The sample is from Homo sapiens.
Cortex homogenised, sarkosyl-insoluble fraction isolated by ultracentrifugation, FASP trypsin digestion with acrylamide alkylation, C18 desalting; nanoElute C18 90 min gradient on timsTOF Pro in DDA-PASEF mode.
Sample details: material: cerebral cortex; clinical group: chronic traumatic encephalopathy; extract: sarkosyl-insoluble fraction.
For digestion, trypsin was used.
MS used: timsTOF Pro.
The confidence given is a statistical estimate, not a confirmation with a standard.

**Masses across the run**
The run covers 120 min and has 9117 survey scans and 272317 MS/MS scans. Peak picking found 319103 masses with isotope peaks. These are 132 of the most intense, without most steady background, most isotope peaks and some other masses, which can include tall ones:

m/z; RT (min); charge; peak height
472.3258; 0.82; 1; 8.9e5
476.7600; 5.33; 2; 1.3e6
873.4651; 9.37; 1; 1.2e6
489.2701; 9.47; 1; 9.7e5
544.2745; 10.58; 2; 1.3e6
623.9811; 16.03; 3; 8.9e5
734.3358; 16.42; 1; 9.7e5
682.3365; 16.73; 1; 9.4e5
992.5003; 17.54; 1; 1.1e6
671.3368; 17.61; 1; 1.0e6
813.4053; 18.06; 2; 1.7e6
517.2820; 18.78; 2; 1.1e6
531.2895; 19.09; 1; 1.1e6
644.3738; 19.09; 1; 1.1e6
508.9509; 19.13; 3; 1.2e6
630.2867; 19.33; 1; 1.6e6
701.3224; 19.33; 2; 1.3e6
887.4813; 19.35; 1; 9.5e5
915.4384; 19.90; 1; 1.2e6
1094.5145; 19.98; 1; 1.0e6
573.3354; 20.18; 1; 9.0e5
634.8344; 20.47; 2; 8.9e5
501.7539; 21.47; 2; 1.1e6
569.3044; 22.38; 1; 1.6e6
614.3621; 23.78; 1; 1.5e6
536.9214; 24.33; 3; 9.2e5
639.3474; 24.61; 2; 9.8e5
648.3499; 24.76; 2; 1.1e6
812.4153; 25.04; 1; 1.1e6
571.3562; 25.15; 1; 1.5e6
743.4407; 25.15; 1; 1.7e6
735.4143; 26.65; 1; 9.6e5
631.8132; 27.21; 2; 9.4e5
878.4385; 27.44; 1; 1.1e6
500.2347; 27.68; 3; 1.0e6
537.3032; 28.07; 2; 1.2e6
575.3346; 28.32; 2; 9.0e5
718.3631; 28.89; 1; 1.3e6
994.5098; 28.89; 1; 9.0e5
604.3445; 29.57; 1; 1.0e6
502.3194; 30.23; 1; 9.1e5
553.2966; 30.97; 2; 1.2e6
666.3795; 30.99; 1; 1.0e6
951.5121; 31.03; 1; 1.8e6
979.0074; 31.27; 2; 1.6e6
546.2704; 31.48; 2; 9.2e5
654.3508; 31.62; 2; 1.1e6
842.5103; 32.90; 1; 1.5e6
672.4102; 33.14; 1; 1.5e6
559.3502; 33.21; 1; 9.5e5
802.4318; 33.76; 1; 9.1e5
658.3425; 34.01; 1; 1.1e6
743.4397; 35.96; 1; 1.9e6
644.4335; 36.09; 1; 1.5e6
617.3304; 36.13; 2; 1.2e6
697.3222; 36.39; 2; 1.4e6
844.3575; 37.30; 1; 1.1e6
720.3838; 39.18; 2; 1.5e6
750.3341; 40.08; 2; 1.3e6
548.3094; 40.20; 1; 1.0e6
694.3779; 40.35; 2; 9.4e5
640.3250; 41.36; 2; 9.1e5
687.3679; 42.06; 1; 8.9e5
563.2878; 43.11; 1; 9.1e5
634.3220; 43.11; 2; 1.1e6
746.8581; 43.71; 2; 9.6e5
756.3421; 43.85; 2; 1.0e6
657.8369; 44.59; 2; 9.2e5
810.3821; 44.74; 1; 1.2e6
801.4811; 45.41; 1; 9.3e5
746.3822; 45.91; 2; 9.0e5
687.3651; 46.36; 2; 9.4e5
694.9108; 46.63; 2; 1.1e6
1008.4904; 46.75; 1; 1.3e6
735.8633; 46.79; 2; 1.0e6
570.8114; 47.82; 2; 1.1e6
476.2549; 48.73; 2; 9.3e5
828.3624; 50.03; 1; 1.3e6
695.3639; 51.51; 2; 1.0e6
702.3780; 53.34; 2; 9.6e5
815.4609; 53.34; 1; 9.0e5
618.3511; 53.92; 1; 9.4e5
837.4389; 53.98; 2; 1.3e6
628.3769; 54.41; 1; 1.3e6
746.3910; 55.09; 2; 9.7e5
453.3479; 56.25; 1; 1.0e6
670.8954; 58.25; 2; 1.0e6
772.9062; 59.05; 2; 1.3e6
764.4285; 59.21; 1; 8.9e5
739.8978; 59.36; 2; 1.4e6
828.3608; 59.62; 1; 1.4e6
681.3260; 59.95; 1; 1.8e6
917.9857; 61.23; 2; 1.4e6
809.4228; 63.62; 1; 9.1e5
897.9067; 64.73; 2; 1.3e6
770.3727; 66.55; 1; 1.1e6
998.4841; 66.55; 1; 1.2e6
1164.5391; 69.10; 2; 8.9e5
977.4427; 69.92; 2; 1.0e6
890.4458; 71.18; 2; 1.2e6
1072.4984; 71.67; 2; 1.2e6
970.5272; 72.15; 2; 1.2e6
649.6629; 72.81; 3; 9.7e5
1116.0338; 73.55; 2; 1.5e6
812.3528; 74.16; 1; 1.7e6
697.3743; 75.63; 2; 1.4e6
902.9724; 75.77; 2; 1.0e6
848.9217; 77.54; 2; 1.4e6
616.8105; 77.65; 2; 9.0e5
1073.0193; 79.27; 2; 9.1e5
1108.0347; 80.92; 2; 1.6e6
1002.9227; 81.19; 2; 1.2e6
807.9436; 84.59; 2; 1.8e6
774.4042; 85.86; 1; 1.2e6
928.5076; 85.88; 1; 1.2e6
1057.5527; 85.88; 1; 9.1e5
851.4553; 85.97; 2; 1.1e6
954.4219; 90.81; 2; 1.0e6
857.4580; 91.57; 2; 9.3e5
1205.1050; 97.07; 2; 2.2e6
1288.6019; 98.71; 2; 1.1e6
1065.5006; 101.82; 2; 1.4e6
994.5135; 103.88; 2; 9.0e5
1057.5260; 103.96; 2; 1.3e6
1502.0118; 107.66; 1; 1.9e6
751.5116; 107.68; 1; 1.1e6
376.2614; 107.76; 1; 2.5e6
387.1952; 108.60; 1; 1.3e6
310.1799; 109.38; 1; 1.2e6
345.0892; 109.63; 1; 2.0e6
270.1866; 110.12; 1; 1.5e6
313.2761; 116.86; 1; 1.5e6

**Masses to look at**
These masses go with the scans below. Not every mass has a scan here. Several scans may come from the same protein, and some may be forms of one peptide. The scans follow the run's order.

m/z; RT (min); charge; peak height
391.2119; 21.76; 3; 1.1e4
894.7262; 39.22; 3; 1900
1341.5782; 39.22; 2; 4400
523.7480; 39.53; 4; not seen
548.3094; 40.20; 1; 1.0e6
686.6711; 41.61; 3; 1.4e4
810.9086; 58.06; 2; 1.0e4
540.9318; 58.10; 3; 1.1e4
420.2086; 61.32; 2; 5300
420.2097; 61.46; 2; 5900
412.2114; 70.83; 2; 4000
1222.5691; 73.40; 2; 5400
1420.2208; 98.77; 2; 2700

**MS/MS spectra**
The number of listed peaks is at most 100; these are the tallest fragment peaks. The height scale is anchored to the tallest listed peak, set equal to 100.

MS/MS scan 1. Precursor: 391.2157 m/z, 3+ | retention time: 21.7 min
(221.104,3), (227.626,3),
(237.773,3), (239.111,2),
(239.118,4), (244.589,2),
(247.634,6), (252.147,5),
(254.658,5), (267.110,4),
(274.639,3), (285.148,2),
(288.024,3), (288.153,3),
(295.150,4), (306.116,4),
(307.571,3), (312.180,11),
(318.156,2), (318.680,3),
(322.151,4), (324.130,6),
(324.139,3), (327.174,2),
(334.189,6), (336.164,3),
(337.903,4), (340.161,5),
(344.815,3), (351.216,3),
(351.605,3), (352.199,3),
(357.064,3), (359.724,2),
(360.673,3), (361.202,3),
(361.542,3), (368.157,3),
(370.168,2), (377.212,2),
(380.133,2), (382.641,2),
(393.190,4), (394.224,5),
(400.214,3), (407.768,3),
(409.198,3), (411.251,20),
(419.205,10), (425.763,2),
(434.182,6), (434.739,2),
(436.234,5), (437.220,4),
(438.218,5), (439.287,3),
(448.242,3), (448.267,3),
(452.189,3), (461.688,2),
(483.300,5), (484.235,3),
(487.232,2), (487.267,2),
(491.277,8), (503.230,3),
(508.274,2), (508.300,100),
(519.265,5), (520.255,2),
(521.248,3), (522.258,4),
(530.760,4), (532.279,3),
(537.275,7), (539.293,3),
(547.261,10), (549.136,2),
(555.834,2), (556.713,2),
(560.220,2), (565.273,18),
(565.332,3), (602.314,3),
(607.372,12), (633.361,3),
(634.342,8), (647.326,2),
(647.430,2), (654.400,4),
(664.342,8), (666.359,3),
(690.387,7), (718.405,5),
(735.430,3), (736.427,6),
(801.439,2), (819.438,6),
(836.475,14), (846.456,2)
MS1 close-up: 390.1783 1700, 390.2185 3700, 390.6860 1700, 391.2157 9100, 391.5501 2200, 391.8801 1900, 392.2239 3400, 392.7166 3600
Interpreted peaks: y2 (312.180) | y3 (411.251) | y4 (508.300) | y4(2+) (254.658) | y5 (607.372) | y6 (735.430) | y7 (836.475) | y8(2+) (487.267) | b3 (336.164) | b4 (437.220) | b5 (565.273) | b6 (664.342) | y2-17 (295.150) | y3-17 (394.224) | y4-17 (491.277) | y6-17 (718.405) | y7-17 (819.438) | b3-18 (318.156) | b4-18 (419.205) | b5-18 (547.261) | b6-17 (647.326) | internal THT-18 (322.151) | internal PVH (334.189) | internal THT (340.161)
Possible sequences: {"PTHTQVPVHR": "99%"}
From: Sorting nexin-18 (SNX18, Q96RF0)

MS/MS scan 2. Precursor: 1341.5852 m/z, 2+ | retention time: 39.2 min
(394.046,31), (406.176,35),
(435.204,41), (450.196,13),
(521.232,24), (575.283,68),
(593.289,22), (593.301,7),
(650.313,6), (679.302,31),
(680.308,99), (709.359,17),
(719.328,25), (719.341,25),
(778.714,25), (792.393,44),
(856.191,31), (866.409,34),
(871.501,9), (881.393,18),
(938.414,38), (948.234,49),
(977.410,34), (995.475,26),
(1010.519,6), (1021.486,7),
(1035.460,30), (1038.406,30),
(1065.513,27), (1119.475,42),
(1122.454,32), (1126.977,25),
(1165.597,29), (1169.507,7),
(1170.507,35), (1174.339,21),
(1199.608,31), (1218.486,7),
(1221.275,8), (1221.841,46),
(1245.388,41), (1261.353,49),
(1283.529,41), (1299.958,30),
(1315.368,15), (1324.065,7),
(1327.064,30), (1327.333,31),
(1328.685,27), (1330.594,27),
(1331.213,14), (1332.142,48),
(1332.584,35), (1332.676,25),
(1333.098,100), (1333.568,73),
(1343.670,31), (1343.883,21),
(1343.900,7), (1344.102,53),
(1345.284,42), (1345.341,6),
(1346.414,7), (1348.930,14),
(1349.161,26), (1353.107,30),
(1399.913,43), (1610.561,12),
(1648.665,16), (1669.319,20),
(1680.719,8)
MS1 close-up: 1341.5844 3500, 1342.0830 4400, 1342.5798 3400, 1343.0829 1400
Interpreted peaks: y5 (521.232) | y7 (679.302) | y8 (792.393) | y10 (1035.460) | y25(2+) (1126.977) | y26(2+) (1170.507) | b6 (593.289) | b7 (650.313) | b10 (881.393) | b11 (938.414) | b14 (1169.507) | b16 (1283.529) | b6-18 (575.283) | b8-18 (719.341) | parent-18(2+) (1332.584)
Possible sequences: {"IGTASYGSGSGGSSGGGSGYQDLGTSDSGR": "90%"}
From: Leucine zipper putative tumor suppressor 3 (LZTS3, O60299)

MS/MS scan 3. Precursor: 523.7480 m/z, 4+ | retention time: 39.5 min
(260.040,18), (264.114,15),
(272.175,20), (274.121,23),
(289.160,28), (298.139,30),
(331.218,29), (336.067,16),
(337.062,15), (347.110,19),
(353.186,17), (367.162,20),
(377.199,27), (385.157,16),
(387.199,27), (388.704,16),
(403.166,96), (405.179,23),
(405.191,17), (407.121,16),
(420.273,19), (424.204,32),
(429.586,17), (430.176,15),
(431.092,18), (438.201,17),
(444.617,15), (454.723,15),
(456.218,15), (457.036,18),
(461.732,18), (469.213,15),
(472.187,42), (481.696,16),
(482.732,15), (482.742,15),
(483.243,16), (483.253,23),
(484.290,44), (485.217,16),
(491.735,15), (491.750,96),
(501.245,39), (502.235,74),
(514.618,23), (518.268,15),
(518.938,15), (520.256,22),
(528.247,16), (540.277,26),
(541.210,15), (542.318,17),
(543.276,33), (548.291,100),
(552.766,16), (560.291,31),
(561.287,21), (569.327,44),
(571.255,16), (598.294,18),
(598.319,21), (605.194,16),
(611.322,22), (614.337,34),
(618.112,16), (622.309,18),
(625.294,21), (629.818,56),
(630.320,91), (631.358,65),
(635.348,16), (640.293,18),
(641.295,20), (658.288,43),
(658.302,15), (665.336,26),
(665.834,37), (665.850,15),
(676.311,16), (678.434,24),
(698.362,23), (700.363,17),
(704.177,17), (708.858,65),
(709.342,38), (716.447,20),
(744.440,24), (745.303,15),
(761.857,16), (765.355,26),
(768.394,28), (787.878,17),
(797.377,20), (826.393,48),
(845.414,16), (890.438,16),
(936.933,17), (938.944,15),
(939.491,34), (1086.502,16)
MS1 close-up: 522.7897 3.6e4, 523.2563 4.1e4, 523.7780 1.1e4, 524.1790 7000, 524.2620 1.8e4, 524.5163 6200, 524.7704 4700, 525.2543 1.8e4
Interpreted peaks: y2 (331.218) | y4 (560.291) | y8(2+) (491.750) | y9(2+) (548.291) | y10(2+) (629.818) | y11(2+) (665.336) | y12(2+) (708.858) | y14(2+) (845.414) | b2 (274.121) | b3 (403.166) | b4 (502.235) | b12(2+) (709.342) | y5-17 (658.288) | y7-17(2+) (454.723) | y8-18(2+) (482.742) | b3-18 (385.157) | b6-18 (745.303) | y8-18(2+)+i (483.243) | y11(2+)+i (665.834)
Possible sequences: {"VC(pam)EVC(pam)SAYLGLHDNDRR": "99%"}
From: Putative RNA-binding protein Luc7-like 2 (LUC7L2, Q9Y383) (or a close relative)

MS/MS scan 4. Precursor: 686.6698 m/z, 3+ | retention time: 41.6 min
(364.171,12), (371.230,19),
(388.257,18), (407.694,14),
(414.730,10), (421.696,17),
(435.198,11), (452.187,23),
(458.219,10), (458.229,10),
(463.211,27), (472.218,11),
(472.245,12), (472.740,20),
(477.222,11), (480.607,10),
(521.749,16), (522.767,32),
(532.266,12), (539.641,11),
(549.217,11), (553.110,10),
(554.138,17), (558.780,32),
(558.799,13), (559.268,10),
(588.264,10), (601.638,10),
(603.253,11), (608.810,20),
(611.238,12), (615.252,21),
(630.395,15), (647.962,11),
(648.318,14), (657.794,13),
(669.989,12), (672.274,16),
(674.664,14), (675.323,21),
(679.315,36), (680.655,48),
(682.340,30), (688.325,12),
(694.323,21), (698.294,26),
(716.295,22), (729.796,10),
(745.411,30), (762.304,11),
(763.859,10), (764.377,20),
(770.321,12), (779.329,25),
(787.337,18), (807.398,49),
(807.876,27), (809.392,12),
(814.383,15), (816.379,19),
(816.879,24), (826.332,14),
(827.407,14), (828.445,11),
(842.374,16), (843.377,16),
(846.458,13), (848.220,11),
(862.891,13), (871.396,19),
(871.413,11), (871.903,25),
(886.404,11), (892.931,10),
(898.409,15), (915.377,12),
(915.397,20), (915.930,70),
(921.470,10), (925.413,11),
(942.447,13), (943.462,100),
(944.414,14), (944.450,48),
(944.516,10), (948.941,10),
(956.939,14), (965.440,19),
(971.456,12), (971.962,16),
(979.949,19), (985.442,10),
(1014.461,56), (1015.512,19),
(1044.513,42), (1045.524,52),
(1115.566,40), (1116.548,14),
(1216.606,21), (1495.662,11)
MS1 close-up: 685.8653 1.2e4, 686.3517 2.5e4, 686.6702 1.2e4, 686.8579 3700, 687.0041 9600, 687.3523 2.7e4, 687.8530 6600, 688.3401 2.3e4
Interpreted peaks: y3 (388.257) | y6 (745.411) | y7 (846.458) | y8 (943.462) | y8(2+) (472.245) | y9 (1044.513) | y9(2+) (522.767) | y10 (1115.566) | y11 (1216.606) | y11(2+) (608.810) | y14(2+) (816.379) | y16(2+) (915.930) | y17(2+) (979.949) | b6 (679.315) | b7 (842.374) | b7(2+) (421.696) | b8(2+) (472.218) | b9 (1014.461) | b14(2+) (779.329) | y3-17 (371.230) | y7-18 (828.445) | y7-18(2+) (414.730) | y14-17(2+) (807.876) | y15-18(2+) (871.413) | y15-17(2+) (871.903) | y17-17(2+) (971.456) | b8-18 (925.413) | b8-18(2+) (463.211) | b14-18(2+) (770.321) | a7 (814.383) | parent-18(3+) (680.655) | internal AQHD (452.187) | y14(2+)+i (816.879) | b7+i (843.377) | y17-17(2+)+i (971.962) | y9+i (1045.524)
Possible sequences: {"VQAQHDYTATD(-h2o)TDELQLK": "70%", "VQAQHDYTATDT(-h2o)DELQLK": "10%", "VQAQHDYTAT(-h2o)DTDELQLK": "10%"}
Positional isomers that this scan does not fully resolve.
From: Myc box-dependent-interacting protein 1 (BIN1, O00499)

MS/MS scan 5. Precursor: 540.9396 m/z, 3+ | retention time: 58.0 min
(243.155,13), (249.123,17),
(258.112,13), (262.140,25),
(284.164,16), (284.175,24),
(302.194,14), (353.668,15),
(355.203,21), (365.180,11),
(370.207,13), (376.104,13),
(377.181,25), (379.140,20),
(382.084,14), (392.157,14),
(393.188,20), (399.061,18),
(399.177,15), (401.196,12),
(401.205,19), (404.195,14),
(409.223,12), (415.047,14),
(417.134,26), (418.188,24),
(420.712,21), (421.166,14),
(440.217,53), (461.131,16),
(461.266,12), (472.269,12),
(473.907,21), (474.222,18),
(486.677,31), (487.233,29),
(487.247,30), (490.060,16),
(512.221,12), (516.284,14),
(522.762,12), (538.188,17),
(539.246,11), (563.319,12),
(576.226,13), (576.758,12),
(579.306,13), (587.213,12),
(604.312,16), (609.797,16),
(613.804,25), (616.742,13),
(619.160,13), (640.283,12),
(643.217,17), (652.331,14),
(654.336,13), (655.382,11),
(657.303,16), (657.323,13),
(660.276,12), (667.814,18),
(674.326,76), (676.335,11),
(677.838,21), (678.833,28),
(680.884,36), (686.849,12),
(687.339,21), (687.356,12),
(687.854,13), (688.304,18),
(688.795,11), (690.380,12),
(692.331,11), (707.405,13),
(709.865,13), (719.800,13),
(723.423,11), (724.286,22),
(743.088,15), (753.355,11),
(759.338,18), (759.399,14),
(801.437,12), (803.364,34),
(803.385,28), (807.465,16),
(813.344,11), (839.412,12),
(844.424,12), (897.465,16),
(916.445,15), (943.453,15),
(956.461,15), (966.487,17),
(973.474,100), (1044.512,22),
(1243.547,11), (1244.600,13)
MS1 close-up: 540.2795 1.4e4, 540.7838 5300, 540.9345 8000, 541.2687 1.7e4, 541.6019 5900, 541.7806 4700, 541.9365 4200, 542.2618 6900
Interpreted peaks: y2 (284.175) | y5 (674.326) | y6 (803.364) | y7 (916.445) | y8 (973.474) | y8(2+) (487.247) | y9 (1044.512) | y9(2+) (522.762) | y10(2+) (579.306) | y12(2+) (686.849) | b2 (249.123) | b3 (377.181) | y5-17 (657.303) | y6-18(2+) (393.188) | y8-17 (956.461) | y11-18(2+) (613.804) | y12-18(2+) (677.838) | b7-18 (687.339) | internal NFH (399.177) | y12(2+)+i (687.356) | y12(2+)+2i (687.854)
Possible sequences: {"TFQSIAGLEENFHK": "99%"}
From: Myc box-dependent-interacting protein 1 (BIN1, O00499)

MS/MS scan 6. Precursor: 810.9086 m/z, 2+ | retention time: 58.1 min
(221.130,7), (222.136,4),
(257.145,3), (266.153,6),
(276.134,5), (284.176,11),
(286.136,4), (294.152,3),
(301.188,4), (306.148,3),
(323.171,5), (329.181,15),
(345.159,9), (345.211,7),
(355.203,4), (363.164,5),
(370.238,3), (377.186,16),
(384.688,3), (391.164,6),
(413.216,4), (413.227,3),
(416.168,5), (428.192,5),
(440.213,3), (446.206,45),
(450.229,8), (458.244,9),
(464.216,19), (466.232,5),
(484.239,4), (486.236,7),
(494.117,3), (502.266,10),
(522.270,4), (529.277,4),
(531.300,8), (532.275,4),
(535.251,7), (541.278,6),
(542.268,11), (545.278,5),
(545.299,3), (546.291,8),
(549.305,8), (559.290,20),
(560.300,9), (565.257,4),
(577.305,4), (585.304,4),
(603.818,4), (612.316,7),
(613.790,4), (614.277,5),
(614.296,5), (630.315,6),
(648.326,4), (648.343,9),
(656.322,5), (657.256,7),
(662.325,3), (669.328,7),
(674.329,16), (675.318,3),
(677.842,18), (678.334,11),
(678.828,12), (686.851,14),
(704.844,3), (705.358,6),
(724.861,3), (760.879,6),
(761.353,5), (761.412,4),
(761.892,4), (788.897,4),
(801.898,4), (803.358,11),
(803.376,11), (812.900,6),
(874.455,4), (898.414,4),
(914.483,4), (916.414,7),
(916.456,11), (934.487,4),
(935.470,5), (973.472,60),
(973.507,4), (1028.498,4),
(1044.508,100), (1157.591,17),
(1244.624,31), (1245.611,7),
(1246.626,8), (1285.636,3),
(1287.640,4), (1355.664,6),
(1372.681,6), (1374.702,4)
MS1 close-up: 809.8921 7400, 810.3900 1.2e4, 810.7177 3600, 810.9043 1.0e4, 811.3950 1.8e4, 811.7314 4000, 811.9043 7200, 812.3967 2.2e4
The same neutral mass as scan 5, in a different charge state and at about the same time. Recurring here: scan 5's b3, y2, y5, y6, y7, y8, y9 and y12(2+).
Interpreted peaks: y2 (284.176) | y4 (545.278) | y5 (674.329) | y6 (803.376) | y7 (916.456) | y8 (973.472) | y9 (1044.508) | y10 (1157.591) | y11 (1244.624) | y12 (1372.681) | y12(2+) (686.851) | b3 (377.186) | b4 (464.216) | b5 (577.305) | b6 (648.343) | b7 (705.358) | y5-18 (656.322) | y11-17(2+) (614.296) | y12-17 (1355.664) | y12-18(2+) (677.842) | y12-17(2+) (678.334) | b4-18 (446.206) | b5-18 (559.290) | b6-18 (630.315) | a2 (221.130) | a5 (549.305) | parent-18(2+) (801.898) | internal FQ (276.134) | internal QSI (329.181) | internal ENF (391.164)
Possible sequences: {"TFQSIAGLEENFHK": "99%"}
From: Myc box-dependent-interacting protein 1 (BIN1, O00499)

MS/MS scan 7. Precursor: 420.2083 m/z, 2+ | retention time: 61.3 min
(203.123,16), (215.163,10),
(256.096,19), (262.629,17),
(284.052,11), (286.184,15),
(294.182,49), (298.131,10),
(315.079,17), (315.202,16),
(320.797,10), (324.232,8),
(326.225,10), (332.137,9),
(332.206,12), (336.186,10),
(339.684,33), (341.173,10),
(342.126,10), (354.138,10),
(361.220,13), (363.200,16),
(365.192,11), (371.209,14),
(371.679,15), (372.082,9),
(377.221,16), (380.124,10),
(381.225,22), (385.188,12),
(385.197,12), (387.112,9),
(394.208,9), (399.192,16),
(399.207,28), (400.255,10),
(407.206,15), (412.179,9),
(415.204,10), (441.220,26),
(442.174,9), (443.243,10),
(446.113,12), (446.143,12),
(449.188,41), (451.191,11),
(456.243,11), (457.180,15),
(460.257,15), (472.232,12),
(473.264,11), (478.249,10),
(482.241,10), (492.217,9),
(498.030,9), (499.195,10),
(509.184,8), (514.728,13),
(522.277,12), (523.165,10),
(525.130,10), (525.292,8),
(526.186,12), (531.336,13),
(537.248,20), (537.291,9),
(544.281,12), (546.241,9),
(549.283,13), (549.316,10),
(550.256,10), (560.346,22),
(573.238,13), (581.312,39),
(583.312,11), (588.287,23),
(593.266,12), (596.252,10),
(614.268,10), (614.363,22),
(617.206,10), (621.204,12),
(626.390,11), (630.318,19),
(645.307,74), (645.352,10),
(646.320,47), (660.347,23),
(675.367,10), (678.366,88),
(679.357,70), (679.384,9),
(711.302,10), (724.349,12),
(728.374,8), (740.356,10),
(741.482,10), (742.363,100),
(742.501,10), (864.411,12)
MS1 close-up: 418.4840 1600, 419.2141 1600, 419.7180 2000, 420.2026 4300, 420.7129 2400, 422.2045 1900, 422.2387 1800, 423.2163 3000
Interpreted peaks: y2 (294.182) | y3 (441.220) | y4 (588.287) | y5 (645.307) | y6 (742.363) | b4 (399.207) | b5 (546.241) | y3-64 (377.221) | y5-64 (581.312) | y6-64 (678.366) | b5-64 (482.241) | a4 (371.209)
Possible sequences: {"PPGFM(ox)FK": "99%"}
From: Myc box-dependent-interacting protein 1 (BIN1, O00499)

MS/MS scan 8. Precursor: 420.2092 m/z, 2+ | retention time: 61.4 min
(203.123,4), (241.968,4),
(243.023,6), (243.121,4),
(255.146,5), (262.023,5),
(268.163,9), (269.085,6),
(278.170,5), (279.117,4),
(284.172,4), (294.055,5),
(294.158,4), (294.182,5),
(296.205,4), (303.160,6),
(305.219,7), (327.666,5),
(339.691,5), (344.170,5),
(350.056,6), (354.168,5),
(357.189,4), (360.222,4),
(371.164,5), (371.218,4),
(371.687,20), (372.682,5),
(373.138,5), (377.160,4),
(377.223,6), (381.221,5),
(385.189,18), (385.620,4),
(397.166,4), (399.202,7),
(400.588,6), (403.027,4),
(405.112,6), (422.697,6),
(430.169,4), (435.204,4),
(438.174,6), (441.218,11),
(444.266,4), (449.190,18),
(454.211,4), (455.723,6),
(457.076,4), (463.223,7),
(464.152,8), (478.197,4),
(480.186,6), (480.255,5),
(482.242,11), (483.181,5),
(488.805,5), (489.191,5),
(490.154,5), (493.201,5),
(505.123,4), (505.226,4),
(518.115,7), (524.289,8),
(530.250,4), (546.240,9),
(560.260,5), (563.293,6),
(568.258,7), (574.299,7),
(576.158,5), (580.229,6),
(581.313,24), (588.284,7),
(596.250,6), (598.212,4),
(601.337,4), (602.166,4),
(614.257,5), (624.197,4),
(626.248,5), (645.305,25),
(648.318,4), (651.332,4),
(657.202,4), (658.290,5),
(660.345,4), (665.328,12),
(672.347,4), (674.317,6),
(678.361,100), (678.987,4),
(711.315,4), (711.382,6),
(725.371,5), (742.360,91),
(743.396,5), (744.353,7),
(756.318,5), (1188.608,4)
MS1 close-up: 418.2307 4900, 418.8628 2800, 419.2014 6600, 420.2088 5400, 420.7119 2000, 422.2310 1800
Same precursor as scan 7 and at about the same time. Shared peaks include scan 7's b4, b5, y2, y3, y4, y5 and y6.
Interpreted peaks: y2 (294.182) | y3 (441.218) | y4 (588.284) | y5 (645.305) | y6 (742.360) | y6(2+) (371.687) | b4 (399.202) | b5 (546.240) | y4-64 (524.289) | y5-64 (581.313) | y6-64 (678.361) | b5-64 (482.242)
Possible sequences: {"PPGFM(ox)FK": "98%"}
From: Myc box-dependent-interacting protein 1 (BIN1, O00499)

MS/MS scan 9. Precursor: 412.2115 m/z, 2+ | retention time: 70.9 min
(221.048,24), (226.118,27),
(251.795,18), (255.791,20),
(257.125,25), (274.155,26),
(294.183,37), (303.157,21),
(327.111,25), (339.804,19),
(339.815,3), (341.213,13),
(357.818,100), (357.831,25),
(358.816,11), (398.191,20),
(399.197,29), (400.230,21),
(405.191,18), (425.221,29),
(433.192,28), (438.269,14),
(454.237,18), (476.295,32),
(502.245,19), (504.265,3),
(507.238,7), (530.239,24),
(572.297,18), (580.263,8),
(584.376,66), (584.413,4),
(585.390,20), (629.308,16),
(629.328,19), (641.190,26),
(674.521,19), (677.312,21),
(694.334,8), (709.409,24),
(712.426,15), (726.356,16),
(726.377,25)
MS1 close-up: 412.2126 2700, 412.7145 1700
Relative to scan 7, this peptide measures about 15.99 Da lighter. Recurring here: that scan's b4 and y2. Shifted by that mass: scan 7's b5 to 530.239, y3 to 425.221, y4 to 572.297, y5 to 629.308, y6 to 726.356.
Interpreted peaks: y2 (294.183) | y3 (425.221) | y4 (572.297) | y5 (629.308) | y6 (726.356) | b4 (399.197) | b5 (530.239) | b6 (677.312) | a5 (502.245)
Possible sequences: {"PPGFMFK": "99%"}
From: Myc box-dependent-interacting protein 1 (BIN1, O00499)

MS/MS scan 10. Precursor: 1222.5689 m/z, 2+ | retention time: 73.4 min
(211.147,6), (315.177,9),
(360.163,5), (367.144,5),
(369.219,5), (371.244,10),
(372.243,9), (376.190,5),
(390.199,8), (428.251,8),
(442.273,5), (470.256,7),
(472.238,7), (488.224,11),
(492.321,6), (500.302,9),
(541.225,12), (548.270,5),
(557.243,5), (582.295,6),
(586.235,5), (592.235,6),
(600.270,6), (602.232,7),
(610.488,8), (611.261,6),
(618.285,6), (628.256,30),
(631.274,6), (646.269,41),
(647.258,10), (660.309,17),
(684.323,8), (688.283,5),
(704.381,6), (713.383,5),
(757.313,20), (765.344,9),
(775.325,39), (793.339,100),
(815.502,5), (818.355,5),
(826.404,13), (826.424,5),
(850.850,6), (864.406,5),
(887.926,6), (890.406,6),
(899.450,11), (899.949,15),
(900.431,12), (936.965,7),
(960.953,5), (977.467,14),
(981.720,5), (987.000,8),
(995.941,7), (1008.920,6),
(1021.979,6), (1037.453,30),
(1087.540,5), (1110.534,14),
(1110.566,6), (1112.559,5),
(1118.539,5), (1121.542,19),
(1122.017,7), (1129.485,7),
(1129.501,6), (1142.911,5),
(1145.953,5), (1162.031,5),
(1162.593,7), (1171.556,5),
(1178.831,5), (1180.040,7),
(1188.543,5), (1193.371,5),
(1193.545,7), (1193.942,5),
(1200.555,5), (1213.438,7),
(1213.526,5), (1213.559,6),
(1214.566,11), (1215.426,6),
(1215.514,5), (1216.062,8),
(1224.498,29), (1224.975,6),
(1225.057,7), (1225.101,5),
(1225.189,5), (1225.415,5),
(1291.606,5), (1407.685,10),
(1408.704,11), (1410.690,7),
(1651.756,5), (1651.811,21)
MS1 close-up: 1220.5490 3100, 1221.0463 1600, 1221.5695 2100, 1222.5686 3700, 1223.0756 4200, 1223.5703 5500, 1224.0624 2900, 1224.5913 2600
Interpreted peaks: y3 (371.244) | y4 (442.273) | y9 (899.450) | y12 (1110.566) | y15 (1407.685) | y17 (1651.811) | y17(2+) (826.404) | y18(2+) (899.949) | y23(2+) (1121.542) | b7 (646.269) | b8 (793.339) | b9 (890.406) | b10 (1037.453) | y13-18(2+) (582.295) | y20-17(2+) (977.467) | y23-18(2+) (1112.559) | b7-18 (628.256) | b8-18 (775.325) | a8 (765.344) | parent-18(2+) (1213.559)
Possible sequences: {"DSPSSTAFPFPEAGPGEEAAGAPVR": "90%"}
From: Formin-2 (FMN2, Q9NZ56)

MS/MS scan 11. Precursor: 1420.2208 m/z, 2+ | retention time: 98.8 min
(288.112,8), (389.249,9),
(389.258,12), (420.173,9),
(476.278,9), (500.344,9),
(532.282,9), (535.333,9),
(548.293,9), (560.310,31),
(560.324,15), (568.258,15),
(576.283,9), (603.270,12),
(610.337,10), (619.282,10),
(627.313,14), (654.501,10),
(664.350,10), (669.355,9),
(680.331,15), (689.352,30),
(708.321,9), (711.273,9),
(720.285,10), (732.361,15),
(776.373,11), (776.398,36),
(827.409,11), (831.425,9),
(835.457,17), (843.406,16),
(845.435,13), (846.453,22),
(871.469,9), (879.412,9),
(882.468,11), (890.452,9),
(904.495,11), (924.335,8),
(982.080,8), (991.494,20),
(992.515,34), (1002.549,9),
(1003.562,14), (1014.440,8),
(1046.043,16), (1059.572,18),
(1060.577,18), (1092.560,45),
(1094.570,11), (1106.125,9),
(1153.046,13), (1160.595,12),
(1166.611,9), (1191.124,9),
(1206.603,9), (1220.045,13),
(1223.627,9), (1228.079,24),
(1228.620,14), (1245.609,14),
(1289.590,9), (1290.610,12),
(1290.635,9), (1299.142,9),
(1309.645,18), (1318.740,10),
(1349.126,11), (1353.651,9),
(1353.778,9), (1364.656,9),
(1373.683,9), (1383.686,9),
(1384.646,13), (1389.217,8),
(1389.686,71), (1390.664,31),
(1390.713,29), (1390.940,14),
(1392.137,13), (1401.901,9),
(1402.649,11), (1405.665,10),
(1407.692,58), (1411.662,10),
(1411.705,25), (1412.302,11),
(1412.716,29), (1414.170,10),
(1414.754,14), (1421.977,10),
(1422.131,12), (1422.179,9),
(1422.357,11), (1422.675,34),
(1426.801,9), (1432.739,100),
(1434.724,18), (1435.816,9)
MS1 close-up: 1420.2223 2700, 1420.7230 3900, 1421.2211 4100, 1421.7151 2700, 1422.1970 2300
Interpreted peaks: y3 (389.249) | y5 (560.310) | y6 (689.352) | y7 (776.398) | y9 (1002.549) | y10 (1059.572) | y13 (1432.739) | y22(2+) (1228.079) | b9 (991.494) | b10 (1092.560) | b13 (1407.692) | y8-18 (871.469) | b7-18 (732.361) | b8-18 (845.435) | b12-18 (1290.610) | b13-18 (1389.686) | b13-17 (1390.664) | parent-17(2+) (1411.705) | y10+i (1060.577)
Possible sequences: {"SALLYDSLQTESVPFEGLLSEGNTIR": "90%"}
From: Seizure 6-like protein (SEZ6L, Q9BYH1)

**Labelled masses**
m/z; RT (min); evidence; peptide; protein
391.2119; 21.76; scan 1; PTHTQVPVHR; SNX18
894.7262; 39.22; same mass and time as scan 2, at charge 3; IGTASYGSGSGGSSGGGSGYQDLGTSDSGR; LZTS3
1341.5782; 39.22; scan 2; IGTASYGSGSGGSSGGGSGYQDLGTSDSGR; LZTS3
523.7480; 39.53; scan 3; VC(pam)EVC(pam)SAYLGLHDNDRR; LUC7L2 (or a close relative)
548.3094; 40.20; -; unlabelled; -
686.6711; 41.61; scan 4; VQAQHDYTATD(-h2o)TDELQLK (site uncertain); BIN1
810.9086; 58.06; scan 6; TFQSIAGLEENFHK; BIN1
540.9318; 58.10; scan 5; TFQSIAGLEENFHK; BIN1
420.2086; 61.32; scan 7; PPGFM(ox)FK; BIN1
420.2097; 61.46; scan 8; PPGFM(ox)FK; BIN1
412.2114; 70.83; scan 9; PPGFMFK; BIN1
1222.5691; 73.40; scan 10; DSPSSTAFPFPEAGPGEEAAGAPVR; FMN2
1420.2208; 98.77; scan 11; SALLYDSLQTESVPFEGLLSEGNTIR; SEZ6L

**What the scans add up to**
- Scans 4, 5, 6, 7, 8 and 9: 3 peptides of Myc box-dependent-interacting protein 1 (BIN1, O00499). These scans cover residues 241-254 and 518-542 of its 593 residues.